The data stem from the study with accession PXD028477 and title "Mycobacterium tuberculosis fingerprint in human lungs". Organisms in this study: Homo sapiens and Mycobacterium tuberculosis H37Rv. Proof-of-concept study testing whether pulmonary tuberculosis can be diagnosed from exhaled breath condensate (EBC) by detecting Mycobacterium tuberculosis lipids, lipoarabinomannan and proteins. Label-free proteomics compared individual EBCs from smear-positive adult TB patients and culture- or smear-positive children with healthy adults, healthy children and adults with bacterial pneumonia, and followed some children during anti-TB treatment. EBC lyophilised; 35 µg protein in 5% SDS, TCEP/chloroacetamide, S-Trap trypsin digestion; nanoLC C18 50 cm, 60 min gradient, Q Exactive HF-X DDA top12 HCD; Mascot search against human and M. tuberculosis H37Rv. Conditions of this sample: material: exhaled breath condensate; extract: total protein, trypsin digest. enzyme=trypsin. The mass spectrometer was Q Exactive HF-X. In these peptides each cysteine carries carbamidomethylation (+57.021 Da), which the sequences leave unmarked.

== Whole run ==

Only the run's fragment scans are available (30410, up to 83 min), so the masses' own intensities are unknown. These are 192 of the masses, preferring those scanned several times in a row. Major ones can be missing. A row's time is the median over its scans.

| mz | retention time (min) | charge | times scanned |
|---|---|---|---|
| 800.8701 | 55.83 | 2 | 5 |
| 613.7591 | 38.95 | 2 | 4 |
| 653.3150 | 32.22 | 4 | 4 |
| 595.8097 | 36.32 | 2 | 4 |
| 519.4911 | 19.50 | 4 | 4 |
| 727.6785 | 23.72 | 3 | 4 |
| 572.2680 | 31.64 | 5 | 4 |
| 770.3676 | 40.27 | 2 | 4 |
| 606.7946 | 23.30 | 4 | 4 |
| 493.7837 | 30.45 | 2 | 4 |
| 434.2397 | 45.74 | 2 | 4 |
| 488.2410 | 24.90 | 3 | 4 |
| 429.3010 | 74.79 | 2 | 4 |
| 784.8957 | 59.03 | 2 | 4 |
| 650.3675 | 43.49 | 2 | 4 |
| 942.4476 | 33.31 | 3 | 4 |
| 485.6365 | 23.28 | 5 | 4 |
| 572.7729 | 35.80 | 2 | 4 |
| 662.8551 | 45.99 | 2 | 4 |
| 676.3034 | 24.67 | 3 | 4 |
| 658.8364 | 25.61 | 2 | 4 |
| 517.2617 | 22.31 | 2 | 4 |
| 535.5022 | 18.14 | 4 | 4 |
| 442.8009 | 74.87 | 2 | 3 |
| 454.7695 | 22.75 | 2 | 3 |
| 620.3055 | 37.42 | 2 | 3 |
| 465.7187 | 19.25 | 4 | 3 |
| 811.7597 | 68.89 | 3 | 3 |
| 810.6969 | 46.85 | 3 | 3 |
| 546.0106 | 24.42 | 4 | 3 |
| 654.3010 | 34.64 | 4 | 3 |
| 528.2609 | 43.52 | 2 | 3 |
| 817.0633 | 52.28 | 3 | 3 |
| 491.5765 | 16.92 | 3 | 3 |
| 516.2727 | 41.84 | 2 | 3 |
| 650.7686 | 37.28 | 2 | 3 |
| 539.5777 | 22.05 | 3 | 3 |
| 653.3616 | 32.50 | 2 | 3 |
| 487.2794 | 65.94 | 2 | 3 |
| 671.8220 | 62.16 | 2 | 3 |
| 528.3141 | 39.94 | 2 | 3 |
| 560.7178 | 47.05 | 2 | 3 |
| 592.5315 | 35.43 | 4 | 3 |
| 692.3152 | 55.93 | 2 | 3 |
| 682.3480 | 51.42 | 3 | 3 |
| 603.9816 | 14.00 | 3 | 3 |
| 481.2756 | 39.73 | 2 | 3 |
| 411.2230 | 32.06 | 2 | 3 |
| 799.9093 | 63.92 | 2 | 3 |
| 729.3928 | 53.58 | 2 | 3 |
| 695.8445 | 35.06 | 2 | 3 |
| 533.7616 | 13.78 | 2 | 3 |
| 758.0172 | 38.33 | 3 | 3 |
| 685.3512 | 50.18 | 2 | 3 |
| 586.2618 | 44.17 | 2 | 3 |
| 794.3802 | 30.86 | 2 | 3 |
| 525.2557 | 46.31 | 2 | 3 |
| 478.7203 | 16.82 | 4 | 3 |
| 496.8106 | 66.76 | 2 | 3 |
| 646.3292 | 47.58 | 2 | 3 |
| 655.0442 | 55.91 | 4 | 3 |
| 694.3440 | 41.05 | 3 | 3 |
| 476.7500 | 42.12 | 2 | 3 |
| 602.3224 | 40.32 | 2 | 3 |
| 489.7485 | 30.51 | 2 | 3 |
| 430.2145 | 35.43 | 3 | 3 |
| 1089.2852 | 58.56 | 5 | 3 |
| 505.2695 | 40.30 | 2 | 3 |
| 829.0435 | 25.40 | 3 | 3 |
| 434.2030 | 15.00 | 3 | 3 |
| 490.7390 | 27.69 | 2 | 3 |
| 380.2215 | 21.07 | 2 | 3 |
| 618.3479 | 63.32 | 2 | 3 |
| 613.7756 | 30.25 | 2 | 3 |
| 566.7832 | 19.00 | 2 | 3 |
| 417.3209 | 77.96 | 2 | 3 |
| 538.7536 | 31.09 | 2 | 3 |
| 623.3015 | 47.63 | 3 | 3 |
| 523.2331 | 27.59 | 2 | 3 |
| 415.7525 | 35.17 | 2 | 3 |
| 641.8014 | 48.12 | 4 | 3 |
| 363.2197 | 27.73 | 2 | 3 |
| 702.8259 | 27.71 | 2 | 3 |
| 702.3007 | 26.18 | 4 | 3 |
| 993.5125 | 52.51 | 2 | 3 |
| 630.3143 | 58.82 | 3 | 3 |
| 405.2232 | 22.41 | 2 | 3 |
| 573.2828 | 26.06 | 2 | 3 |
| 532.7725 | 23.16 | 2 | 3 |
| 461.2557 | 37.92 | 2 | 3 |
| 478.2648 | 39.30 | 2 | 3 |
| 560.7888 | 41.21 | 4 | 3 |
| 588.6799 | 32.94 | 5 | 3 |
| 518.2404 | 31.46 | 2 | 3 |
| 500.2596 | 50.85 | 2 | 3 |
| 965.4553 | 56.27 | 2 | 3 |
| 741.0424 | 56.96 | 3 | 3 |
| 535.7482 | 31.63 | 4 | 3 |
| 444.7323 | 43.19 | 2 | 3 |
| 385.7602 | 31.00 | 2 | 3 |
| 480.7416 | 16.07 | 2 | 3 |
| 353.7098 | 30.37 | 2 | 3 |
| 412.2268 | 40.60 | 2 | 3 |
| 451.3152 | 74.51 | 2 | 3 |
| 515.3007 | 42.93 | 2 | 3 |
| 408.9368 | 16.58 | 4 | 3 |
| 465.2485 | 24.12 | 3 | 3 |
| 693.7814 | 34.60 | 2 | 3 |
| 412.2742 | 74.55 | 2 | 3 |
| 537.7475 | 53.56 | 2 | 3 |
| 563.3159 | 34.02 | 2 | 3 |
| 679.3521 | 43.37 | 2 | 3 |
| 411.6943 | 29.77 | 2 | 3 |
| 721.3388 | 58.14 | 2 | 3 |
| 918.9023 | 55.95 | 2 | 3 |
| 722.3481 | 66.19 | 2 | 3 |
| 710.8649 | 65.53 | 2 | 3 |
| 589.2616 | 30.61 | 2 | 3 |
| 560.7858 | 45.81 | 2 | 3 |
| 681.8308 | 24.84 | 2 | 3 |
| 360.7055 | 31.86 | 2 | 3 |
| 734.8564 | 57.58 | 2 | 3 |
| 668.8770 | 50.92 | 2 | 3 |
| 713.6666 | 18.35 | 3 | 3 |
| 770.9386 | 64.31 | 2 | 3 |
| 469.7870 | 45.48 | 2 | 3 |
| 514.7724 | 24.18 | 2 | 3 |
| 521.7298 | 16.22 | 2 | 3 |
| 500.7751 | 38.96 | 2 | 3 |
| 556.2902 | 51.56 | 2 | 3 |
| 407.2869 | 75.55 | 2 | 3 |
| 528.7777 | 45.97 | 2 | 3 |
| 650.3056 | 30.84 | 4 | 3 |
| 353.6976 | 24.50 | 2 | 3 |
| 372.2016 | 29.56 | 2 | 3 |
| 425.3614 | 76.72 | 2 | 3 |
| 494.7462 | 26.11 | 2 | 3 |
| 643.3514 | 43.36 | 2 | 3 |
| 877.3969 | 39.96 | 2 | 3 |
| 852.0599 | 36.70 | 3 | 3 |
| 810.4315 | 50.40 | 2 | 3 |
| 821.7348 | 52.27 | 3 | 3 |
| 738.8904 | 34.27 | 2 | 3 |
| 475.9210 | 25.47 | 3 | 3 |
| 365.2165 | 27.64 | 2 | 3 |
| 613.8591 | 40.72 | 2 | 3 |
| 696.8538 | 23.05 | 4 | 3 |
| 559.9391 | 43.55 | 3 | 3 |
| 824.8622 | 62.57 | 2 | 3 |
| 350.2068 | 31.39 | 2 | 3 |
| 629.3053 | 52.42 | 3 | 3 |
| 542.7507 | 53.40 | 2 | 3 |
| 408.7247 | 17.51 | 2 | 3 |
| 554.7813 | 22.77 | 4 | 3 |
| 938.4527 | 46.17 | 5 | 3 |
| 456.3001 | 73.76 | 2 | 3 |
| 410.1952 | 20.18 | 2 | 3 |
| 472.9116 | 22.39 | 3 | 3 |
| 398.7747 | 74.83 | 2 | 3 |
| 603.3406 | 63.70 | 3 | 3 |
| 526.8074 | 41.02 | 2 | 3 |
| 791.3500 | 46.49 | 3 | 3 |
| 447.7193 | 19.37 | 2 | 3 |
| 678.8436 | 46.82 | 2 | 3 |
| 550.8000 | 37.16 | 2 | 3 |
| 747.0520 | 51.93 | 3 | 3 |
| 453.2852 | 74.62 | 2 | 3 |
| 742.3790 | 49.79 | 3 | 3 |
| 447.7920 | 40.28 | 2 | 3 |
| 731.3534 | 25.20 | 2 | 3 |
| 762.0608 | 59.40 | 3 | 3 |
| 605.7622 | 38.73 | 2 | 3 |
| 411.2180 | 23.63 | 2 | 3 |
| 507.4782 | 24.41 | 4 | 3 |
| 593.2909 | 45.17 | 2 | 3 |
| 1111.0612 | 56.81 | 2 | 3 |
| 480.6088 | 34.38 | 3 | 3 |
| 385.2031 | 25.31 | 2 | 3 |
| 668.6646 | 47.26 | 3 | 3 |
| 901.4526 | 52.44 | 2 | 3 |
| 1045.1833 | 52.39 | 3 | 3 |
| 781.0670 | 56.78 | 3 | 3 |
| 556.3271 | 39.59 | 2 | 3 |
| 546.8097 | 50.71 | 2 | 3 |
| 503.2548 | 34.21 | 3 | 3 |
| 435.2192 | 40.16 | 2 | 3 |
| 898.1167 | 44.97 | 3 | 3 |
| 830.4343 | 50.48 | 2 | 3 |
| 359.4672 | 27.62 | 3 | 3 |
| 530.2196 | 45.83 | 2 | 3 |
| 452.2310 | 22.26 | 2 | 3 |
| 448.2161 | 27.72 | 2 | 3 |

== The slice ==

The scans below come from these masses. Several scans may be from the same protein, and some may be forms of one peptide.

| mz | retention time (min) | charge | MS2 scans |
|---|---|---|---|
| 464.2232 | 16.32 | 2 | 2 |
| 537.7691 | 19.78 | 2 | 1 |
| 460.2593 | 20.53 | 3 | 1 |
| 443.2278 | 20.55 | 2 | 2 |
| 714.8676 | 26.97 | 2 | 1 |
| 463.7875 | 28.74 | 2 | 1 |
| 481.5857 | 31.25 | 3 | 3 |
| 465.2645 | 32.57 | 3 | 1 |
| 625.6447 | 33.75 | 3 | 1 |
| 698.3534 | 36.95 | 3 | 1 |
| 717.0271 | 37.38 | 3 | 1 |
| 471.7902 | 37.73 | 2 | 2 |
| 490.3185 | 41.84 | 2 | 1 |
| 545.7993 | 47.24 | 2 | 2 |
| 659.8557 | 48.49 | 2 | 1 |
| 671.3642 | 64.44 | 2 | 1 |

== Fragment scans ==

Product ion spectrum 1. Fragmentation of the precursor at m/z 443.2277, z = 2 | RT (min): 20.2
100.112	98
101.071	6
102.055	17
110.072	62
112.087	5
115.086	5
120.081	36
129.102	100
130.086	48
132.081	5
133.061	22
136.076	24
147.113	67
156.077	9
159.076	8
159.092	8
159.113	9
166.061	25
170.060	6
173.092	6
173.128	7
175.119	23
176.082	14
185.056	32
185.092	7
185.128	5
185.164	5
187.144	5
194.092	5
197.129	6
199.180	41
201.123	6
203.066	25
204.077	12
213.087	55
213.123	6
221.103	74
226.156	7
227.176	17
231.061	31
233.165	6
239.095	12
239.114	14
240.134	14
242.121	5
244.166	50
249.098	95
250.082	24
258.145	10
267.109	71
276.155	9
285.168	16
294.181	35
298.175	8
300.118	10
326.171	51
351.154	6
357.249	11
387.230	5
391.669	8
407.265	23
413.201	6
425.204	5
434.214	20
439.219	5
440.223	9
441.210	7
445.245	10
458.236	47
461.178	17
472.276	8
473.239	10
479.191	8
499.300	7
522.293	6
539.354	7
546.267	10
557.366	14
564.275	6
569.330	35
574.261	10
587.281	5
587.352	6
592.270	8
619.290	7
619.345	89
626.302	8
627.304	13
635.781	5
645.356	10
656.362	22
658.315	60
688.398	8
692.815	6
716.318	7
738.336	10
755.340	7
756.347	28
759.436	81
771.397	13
Peptide call: EHPDIFK (firm, 99%)
From: Iron-sulfur cluster assembly SufBD family protein Rv1461 (Rv1461, P9WFP7)
Interpreted peaks:
129.102 y(1)-H2O
249.098 b(2)-H2O
619.345 y(5)
267.109 b(2)
147.113 y(1)
110.072 Imm-H
326.171 int(PDI)
130.086 y(1)-NH3
120.081 Imm-F
294.181 y(2)
407.265 y(3)
102.055 a(1)
461.178 b(4)-H2O
239.114 a(2)
574.261 b(5)-H2O
473.239 int(PDIF)
592.270 b(5)
479.191 b(4)
522.293 y(4)
564.275 a(5)
Further peaks fit a co-eluting peptide: DDSPDLPK, charge 2, m/z 443.71; its peaks: b(2) 231.061, y(2) 244.166, y(3) 357.249, y(4) 472.276, y(5) 569.330, y(6) 656.362

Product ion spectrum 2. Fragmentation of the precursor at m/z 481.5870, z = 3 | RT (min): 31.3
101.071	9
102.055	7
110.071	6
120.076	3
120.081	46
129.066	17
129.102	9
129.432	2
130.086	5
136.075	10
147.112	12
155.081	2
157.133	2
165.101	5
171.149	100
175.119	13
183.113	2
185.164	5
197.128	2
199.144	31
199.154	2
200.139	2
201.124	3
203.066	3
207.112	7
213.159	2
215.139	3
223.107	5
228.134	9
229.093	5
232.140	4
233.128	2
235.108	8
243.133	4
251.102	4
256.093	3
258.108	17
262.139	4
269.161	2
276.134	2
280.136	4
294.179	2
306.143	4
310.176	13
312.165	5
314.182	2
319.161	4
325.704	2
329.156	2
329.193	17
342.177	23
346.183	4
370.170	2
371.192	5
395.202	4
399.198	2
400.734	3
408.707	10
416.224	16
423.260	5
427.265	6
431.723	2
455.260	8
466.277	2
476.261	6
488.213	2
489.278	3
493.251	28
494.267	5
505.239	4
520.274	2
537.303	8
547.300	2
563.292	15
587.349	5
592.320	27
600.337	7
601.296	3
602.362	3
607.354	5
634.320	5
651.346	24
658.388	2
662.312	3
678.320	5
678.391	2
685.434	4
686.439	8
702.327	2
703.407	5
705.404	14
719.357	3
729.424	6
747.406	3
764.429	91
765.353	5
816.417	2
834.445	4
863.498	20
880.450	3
Peptide call: GVHTVIASDFSPGR (firm, 99%)
From: Possible dehydrogenase (Rv3726, O69693)
Interpreted peaks:
120.081 Imm-F
329.193 y(3)
416.224 y(4)
563.292 y(5)
175.119 y(1)
129.102 a(2)
110.071 Imm-H
476.261 b(5)-H2O
165.101 y(3) 2+
607.354 b(6)
678.320 y(6)
494.267 b(5)
312.165 y(3)-NH3
765.353 y(7)
232.140 y(2)
395.202 b(4)
747.406 b(8)-H2O
880.450 b(9)
466.277 a(5)
399.198 y(4)-NH3
431.723 b(9)-H2O 2+
678.391 b(7)
Further peaks fit a co-eluting peptide: GAELVFNGR, charge 2, m/z 481.76; its peaks: b(2) 129.066, b(3) 258.108, y(3) 346.183, b(4) 371.192, y(4) 493.251, y(5) 592.320, y(6) 705.404, y(7) 834.445

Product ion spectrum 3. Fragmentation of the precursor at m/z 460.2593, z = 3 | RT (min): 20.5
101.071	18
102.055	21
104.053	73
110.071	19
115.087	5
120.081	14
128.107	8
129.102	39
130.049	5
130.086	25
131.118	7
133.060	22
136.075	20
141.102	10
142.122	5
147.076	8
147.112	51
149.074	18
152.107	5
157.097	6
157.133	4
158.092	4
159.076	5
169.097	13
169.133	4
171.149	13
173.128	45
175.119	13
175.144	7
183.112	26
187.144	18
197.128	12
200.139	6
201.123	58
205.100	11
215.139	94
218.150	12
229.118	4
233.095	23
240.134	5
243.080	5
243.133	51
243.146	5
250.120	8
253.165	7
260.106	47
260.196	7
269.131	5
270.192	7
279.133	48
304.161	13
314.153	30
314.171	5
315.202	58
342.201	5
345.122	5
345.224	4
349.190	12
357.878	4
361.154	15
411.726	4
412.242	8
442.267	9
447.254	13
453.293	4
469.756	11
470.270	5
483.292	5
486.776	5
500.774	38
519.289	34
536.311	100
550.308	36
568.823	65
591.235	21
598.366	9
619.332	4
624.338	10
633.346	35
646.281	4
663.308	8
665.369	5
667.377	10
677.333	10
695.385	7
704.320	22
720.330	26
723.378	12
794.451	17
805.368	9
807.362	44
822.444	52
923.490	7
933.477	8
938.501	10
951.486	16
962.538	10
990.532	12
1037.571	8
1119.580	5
Peptide call: LEVVDRPSPAPAK (firm, 99%)
From: Possible dehydrogenase (Rv3726, O69693)
Interpreted peaks:
215.139 a(2)
568.823 y(11) 2+
201.123 y(2)-NH3
315.202 y(3)
147.112 y(1)
243.133 b(2)
129.102 y(1)-H2O
633.346 y(12) 2+
519.289 y(10) 2+
130.086 y(1)-NH3
102.055 Imm-E
218.150 y(2)
469.756 y(9) 2+
667.377 y(7)
938.501 y(9)
624.338 y(12)-H2O 2+
412.242 y(8) 2+
1037.571 y(10)
200.139 y(2)-H2O
470.270 int(VVDR)
342.201 b(3)
483.292 y(5)
314.171 int(VVD)
240.134 int(APA)

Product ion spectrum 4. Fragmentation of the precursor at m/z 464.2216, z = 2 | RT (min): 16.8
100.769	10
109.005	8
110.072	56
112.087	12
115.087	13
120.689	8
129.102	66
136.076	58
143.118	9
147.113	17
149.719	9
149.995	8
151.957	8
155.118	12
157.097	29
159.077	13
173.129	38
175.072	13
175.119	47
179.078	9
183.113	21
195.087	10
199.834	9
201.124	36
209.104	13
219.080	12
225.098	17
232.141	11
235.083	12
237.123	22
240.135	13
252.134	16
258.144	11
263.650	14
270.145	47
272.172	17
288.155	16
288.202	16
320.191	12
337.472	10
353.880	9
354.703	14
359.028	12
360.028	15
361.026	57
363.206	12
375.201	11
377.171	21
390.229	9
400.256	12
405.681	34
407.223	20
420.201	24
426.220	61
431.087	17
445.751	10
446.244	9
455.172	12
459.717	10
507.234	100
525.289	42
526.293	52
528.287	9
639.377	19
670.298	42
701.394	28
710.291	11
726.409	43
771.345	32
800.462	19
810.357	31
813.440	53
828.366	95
Peptide call: VGTYSGGMR (firm, 99%)
From: Doxorubicin resistance ATP-binding protein DrrA (drrA, P9WQL9)
Interpreted peaks:
507.234 y(5)
828.366 y(8)
129.102 a(2)
136.076 Imm-Y
175.119 y(1)
670.298 y(6)
405.681 y(8)-H2O 2+
771.345 y(7)
810.357 y(8)-H2O
157.097 b(2)
420.201 y(4)
377.171 y(7)-H2O 2+
240.135 b(3)-H2O
112.087 Imm-R-NH3
258.144 b(3)

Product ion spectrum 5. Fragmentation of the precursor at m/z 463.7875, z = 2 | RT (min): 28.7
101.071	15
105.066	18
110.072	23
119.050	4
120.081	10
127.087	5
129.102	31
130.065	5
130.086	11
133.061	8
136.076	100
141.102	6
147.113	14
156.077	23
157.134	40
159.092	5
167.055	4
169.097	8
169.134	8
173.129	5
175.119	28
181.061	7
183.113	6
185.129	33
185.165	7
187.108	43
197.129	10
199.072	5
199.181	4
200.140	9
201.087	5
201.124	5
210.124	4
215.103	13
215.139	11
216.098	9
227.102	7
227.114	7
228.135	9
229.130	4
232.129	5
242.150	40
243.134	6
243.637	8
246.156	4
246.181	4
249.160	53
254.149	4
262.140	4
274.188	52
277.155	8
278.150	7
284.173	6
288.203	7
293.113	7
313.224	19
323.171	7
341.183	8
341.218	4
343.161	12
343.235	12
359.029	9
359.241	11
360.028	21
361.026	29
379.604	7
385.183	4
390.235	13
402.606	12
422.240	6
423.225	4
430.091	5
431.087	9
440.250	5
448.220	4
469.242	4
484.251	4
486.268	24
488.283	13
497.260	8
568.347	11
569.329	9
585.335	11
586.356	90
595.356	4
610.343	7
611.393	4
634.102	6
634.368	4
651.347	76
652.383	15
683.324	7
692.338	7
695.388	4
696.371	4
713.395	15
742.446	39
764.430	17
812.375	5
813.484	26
Peptide call: IAGVPVGSVK (firm, 99%)
From: Mce-family protein Mce4B (mce4B, I6X7G8)
Interpreted peaks:
586.356 y(6)
242.150 b(3)
157.134 a(2)
742.446 y(8)
185.129 b(2)
129.102 y(1)-H2O
813.484 y(9)
313.224 a(4)
147.113 y(1)
390.235 y(4)
568.347 y(6)-H2O
130.086 y(1)-NH3
569.329 y(6)-NH3
228.135 int(AGV)
341.183 int(PVGS)
440.250 int(PVGSV)
254.149 int(GVP)
246.181 y(2)
341.218 b(4)
Further peaks fit a co-eluting peptide: YLYEIAR, charge 2, m/z 464.25; its peaks: y(1) 175.119, y(2) 246.156, b(2) 277.155, y(3) 359.241, y(4) 488.283, y(5) 651.347, y(6) 764.430

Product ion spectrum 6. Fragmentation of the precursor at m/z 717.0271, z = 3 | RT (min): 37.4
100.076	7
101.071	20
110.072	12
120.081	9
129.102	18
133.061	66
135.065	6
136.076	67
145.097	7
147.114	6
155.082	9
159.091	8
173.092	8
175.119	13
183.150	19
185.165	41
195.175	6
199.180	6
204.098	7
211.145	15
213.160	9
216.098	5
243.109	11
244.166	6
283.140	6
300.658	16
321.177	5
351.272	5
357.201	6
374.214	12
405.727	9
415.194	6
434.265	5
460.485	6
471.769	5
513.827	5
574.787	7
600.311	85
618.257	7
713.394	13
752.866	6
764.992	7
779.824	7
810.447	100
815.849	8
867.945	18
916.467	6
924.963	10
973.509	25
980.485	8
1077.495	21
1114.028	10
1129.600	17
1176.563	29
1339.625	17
Peptide call: ATQNPIEHEGVYPLPEAQR (firm, 99%)
From: Chaperone MoxR1 (moxR1, Q79FN7)
Interpreted peaks:
810.447 y(7)
600.311 y(5)
136.076 Imm-Y
1176.563 b(11)
973.509 y(8)
1077.495 b(10)
101.071 Imm-Q
183.150 int(PI-CO)
867.945 y(15) 2+
1339.625 b(12)
1129.600 y(10)
300.658 y(5) 2+
211.145 int(PI)
175.119 y(1)
713.394 y(6)
374.214 y(3)
110.072 Imm-H
243.109 int(QN)
924.963 y(16) 2+
155.082 b(2)-H2O
405.727 y(7) 2+
173.092 b(2)
980.485 y(17)-NH3 2+
145.097 a(2)
357.201 y(6) 2+
415.194 b(4)
283.140 b(3)-H2O

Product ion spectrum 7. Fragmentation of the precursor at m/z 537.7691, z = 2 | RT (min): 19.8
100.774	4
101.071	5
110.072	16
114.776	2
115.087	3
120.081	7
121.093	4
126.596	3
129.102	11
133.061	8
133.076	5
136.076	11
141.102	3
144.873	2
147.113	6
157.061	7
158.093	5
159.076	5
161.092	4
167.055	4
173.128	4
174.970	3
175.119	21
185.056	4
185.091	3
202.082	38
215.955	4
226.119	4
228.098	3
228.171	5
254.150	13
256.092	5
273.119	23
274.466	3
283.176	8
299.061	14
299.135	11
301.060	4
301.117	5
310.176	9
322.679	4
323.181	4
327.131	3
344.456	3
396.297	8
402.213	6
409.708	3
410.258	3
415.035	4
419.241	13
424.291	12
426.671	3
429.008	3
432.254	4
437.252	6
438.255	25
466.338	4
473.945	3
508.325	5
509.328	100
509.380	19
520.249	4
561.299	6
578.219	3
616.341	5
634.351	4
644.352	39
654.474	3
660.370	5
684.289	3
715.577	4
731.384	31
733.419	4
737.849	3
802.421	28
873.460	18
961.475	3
Peptide call: SNAASPQPFR (firm, 99%)
From: Possible dehydrogenase (Rv3726, O69693)
Interpreted peaks:
644.352 y(5)
202.082 b(2)
731.384 y(6)
802.421 y(7)
273.119 b(3)
175.119 y(1)
873.460 y(8)
419.241 y(3)
120.081 Imm-F
402.213 y(3)-NH3
256.092 b(3)-NH3
101.071 Imm-Q
158.093 y(1)-NH3
322.679 y(5) 2+
185.056 b(2)-NH3
327.131 b(4)-NH3

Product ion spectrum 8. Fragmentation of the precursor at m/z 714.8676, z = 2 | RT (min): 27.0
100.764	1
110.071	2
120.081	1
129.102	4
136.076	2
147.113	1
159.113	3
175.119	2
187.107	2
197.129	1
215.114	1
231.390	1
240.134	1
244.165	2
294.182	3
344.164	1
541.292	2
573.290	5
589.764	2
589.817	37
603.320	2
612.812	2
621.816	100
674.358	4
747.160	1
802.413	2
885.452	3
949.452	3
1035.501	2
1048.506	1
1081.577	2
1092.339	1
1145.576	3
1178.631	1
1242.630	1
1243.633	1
Peptide call: SVPPVM(+15.99)QAAAAASGR (firm, 99%)
From: Chaperone MoxR1 (moxR1, Q79FN7)
Interpreted peaks:
621.816 y(13) 2+
589.817 y(13)-CH4SO 2+
573.290 y(12) 2+
674.358 y(8)
159.113 a(2)
949.452 y(10)
885.452 y(10)-CH4SO
294.182 int(VPP)
1145.576 y(12)
802.413 y(9)
541.292 y(12)-CH4SO 2+
603.320 y(7)
1081.577 y(12)-CH4SO
175.119 y(1)
187.107 b(2)
612.812 y(13)-H2O 2+
1243.633 y(13) 13C
1178.631 y(13)-CH4SO
1242.630 y(13)
344.164 int(PVM(+15.99))
197.129 int(VP)
215.114 y(2)-NH3

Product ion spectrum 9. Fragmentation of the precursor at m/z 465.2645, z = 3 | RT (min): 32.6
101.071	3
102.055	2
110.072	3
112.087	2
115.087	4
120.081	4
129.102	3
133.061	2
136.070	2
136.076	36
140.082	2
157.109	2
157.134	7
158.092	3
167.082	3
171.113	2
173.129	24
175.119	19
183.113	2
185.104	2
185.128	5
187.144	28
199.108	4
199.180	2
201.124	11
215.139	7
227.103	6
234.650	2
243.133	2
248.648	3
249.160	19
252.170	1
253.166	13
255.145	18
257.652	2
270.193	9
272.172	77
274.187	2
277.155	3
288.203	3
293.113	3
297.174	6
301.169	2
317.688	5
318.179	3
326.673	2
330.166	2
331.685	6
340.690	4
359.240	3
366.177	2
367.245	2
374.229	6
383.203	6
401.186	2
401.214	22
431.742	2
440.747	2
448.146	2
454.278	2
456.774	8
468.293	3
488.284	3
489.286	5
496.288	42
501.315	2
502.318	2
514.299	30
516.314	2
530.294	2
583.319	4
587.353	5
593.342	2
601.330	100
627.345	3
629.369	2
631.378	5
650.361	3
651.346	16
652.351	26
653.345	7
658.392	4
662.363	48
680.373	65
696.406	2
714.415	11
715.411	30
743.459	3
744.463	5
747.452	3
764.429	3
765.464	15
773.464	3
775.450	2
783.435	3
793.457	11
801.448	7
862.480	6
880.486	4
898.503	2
Peptide call: unidentified

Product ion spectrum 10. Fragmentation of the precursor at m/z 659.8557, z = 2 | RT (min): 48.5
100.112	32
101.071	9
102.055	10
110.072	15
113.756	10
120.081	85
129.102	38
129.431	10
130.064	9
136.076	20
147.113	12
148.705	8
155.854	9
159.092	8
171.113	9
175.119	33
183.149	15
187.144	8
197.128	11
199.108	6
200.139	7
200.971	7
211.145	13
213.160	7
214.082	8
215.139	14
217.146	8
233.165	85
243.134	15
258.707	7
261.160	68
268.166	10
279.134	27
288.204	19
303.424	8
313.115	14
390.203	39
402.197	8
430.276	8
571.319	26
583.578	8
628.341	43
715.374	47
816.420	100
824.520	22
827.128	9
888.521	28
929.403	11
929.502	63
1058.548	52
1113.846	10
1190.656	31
Peptide call: FLEITSGPGELR (firm, 99%)
From: Mce-family protein Mce4B (mce4B, I6X7G8)
Interpreted peaks:
816.420 y(8)
233.165 a(2)
120.081 Imm-F
261.160 b(2)
929.502 y(9)
1058.548 y(10)
715.374 y(7)
628.341 y(6)
390.203 b(3)
175.119 y(1)
571.319 y(5)
288.204 y(2)
243.134 int(LE)
215.139 int(IT)
197.128 int(IT-H2O)
102.055 Imm-E
187.144 int(IT-CO)

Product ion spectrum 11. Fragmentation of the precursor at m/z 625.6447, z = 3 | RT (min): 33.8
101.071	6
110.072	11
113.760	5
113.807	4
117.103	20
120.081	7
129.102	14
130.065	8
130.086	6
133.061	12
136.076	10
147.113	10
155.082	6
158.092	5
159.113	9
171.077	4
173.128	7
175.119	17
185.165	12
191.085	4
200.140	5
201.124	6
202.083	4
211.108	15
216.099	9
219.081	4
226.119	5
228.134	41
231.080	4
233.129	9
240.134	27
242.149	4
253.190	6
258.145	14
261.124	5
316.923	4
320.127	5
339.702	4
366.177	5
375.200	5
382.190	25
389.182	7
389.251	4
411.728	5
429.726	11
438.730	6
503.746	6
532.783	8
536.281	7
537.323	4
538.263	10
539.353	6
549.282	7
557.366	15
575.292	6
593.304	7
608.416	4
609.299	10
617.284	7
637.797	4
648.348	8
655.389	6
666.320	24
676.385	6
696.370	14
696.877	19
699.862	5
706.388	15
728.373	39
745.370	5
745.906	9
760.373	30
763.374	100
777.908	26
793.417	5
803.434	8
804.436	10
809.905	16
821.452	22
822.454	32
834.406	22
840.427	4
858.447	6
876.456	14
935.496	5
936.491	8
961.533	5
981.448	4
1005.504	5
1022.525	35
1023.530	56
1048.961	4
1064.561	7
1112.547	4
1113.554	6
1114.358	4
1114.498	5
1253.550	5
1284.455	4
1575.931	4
Peptide call: EVHGIGLSTM(+15.99)APGAYAER (good, 90%)
From: Possible dehydrogenase (Rv3726, O69693)
Interpreted peaks:
763.374 y(7)
228.134 int(GIG)
240.134 int(GLS-H2O)
382.190 y(7) 2+
666.320 y(6)
834.406 y(8)
175.119 y(1)
706.388 b(7)
211.108 b(2)-H2O
876.456 b(9)-H2O
258.145 int(GLS)
110.072 Imm-H
136.076 Imm-Y
609.299 y(5)
538.263 y(4)
389.182 int(PGAY)
593.304 b(6)
536.281 b(5)
438.730 b(9)-H2O 2+
575.292 b(6)-H2O
201.124 a(2)
1113.554 b(11) 13C
366.177 b(3)
793.417 b(8)
375.200 y(3)
158.092 y(1)-NH3
261.124 y(4)-NH3 2+
745.370 y(7)-H2O
320.127 int(TM(+15.99)A)
226.119 int(APG)
981.448 y(9)
1112.547 b(11)

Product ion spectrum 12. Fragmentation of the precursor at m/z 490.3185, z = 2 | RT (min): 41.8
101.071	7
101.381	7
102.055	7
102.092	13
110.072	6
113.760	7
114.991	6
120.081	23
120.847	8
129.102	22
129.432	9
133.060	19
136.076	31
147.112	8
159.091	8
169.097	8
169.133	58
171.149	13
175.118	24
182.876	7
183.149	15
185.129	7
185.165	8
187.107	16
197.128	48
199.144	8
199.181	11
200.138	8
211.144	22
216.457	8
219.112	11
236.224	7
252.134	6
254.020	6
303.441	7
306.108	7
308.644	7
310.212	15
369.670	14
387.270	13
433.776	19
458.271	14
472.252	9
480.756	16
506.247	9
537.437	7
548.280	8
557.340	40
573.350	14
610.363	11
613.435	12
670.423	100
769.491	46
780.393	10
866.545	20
Peptide call: IPVIVVRPS (good, 90%)
From: Universal stress protein Rv2026c (Rv2026c, P9WFD1)
Interpreted peaks:
670.423 y(6)
769.491 y(7)
557.340 y(5)
211.144 b(2)
866.545 y(8)
433.776 y(8) 2+
310.212 b(3)
183.149 a(2)
458.271 y(4)

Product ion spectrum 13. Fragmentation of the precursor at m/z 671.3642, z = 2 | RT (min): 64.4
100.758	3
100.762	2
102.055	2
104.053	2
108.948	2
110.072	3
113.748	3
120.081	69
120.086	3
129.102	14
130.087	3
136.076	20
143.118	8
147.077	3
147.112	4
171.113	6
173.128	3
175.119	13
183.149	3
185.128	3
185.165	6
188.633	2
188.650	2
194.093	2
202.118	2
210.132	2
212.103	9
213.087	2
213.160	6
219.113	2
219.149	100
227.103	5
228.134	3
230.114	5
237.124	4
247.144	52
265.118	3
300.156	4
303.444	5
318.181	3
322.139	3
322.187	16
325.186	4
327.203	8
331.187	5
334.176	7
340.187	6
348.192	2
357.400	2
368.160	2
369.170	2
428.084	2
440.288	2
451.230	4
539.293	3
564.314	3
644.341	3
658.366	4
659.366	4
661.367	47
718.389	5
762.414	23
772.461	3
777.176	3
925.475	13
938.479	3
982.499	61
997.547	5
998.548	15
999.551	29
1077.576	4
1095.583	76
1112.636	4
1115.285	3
Peptide call: FVLGYTPLEFR (firm, 99%)
From: Possible dehydrogenase (Rv3726, O69693)
Interpreted peaks:
219.149 a(2)
1095.583 y(9)
120.081 Imm-F
982.499 y(8)
247.144 b(2)
661.367 y(5)
762.414 y(6)
136.076 Imm-Y
322.187 y(2)
925.475 y(7)
175.119 y(1)
143.118 int(LG-CO)
334.176 int(LGY)
185.165 int(VL-CO)
213.160 int(VL)
340.187 int(PLE)
171.113 int(LG)
331.187 y(5) 2+
237.124 int(YT-CO)
1077.576 y(9)-H2O
451.230 y(3)
539.293 y(9)-H2O 2+
644.341 y(5)-NH3
265.118 int(YT)
322.139 int(GYT)
564.314 y(4)
102.055 Imm-E

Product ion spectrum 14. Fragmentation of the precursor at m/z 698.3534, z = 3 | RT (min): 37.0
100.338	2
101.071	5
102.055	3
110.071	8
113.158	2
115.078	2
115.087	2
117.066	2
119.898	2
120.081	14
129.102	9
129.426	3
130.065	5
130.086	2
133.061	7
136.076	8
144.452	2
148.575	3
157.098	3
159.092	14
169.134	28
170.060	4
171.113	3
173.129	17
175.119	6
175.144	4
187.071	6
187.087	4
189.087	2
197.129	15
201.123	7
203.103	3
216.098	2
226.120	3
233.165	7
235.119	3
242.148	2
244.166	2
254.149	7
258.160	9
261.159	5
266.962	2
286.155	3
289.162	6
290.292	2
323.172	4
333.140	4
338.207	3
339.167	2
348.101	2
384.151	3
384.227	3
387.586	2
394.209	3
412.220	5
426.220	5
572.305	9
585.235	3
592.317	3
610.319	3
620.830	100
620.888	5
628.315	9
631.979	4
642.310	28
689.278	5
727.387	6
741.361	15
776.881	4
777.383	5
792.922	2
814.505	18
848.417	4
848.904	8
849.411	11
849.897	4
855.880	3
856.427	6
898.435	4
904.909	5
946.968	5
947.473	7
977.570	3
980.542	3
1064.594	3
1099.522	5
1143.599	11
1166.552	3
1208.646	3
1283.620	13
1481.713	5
Peptide call: TVPVGSAPTPSGWEVTTHGGR (firm, 99%)
From: Imidazole glycerol phosphate synthase subunit HisF (hisF, P9WMM3)
Interpreted peaks:
642.310 y(12) 2+
173.129 a(2)
741.361 y(14) 2+
159.092 Imm-W
1283.620 y(12)
849.411 y(17) 2+ 13C
628.315 y(6)
110.071 Imm-H
848.904 y(17) 2+
201.123 b(2)
947.473 y(19) 2+ 13C
254.149 int(PVG)
856.427 y(8)
289.162 y(3)
175.119 y(1)
727.387 y(7)
1481.713 y(14)
412.220 int(PVGSA)
1099.522 y(10)
946.968 y(19) 2+
426.220 y(4)
777.383 y(15) 2+ 13C
776.881 y(15) 2+
898.435 y(18) 2+
102.055 Imm-E
216.098 int(GSA)

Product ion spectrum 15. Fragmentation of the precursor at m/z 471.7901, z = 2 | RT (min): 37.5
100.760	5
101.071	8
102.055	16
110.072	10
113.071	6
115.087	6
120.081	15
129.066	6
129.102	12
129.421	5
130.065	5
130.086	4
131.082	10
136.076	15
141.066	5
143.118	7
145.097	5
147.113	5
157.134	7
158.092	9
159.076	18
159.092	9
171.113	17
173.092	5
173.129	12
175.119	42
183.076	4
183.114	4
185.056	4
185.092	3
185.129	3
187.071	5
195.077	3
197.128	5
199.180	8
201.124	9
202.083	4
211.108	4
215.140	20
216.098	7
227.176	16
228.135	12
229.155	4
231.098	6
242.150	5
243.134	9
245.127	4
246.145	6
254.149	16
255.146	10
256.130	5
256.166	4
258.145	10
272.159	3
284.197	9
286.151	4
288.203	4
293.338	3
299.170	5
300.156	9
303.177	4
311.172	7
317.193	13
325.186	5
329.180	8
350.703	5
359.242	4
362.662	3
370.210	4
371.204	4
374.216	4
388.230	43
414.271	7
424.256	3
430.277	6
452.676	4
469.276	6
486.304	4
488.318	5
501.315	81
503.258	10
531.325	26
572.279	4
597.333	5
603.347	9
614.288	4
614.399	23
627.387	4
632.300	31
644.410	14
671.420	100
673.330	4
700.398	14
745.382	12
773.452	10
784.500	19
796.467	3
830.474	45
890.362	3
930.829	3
Peptide call: ASLGIIAAAR (firm, 99%)
From: Chaperone MoxR1 (moxR1, Q79FN7)
Interpreted peaks:
671.420 y(7)
501.315 y(5)
388.230 y(4)
175.119 y(1)
614.399 y(6)
784.500 y(8)
159.076 b(2)
254.149 b(3)-H2O
317.193 y(3)
131.082 a(2)
258.145 int(SLG)
158.092 y(1)-NH3
284.197 int(LGI)
329.180 b(4)
311.172 b(4)-H2O
141.066 b(2)-H2O
371.204 y(4)-NH3
256.166 int(IAA)
424.256 b(5)-H2O
272.159 b(3)
Further peaks fit a co-eluting peptide: IGELTAALR, charge 2, m/z 472.28; its peaks: b(2) 171.113, y(2) 288.203, b(3) 300.156, y(3) 359.242, y(4) 430.277, y(5) 531.325, y(6) 644.410, y(7) 773.452, y(8) 830.474

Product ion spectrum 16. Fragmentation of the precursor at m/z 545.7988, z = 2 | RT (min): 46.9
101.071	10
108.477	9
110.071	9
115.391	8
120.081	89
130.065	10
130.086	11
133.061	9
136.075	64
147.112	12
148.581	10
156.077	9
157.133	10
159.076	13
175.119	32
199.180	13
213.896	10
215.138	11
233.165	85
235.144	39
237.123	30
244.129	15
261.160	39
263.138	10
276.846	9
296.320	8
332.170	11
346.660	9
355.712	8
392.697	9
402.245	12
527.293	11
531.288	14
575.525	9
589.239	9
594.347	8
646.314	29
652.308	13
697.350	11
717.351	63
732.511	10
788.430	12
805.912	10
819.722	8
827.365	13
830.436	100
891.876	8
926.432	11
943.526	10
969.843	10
Peptide call: FLLADEINR (firm, 99%)
From: Chaperone MoxR1 (moxR1, Q79FN7)
Interpreted peaks:
830.436 y(7)
120.081 Imm-F
233.165 a(2)
717.351 y(6)
261.160 b(2)
175.119 y(1)
646.314 y(5)
531.288 y(4)
402.245 y(3)
943.526 y(8)

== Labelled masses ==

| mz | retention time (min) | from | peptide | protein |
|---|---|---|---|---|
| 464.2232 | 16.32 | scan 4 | VGTYSGGMR | drrA |
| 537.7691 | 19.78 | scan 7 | SNAASPQPFR | Possible dehydrogenase (O69693) |
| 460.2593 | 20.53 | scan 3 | LEVVDRPSPAPAK | Possible dehydrogenase (O69693) |
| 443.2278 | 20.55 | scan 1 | EHPDIFK | Rv1461 |
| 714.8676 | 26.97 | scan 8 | SVPPVM(+15.99)QAAAAASGR | moxR1 |
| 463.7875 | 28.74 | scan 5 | IAGVPVGSVK | mce4B |
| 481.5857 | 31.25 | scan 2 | GVHTVIASDFSPGR | Possible dehydrogenase (O69693) |
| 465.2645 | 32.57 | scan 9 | no label | - |
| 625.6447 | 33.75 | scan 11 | EVHGIGLSTM(+15.99)APGAYAER | Possible dehydrogenase (O69693) |
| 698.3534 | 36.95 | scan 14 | TVPVGSAPTPSGWEVTTHGGR | hisF |
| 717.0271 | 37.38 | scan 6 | ATQNPIEHEGVYPLPEAQR | moxR1 |
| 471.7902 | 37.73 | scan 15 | ASLGIIAAAR | moxR1 |
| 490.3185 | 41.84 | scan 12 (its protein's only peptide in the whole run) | IPVIVVRPS | Rv2026c (rests on one peptide) |
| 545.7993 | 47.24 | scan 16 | FLLADEINR | moxR1 |
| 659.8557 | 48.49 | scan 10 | FLEITSGPGELR | mce4B |
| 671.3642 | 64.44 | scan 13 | FVLGYTPLEFR | Possible dehydrogenase (O69693) |

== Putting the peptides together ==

- Scans 2, 3, 7, 11 and 13: 5 peptides of Possible dehydrogenase (Rv3726, O69693). These scans cover residues 11-23, 107-124, 188-201, 328-338 and 386-395 of its 397 residues.
- Scans 5 and 10: 2 peptides of Mce-family protein Mce4B (mce4B, I6X7G8). These scans cover residues 63-72 and 112-123 of its 350 residues.
- Scans 6, 8, 15 and 16: 4 peptides of Chaperone MoxR1 (moxR1, Q79FN7). These scans cover residues 137-145, 180-198, 288-297 and 363-377 of its 377 residues.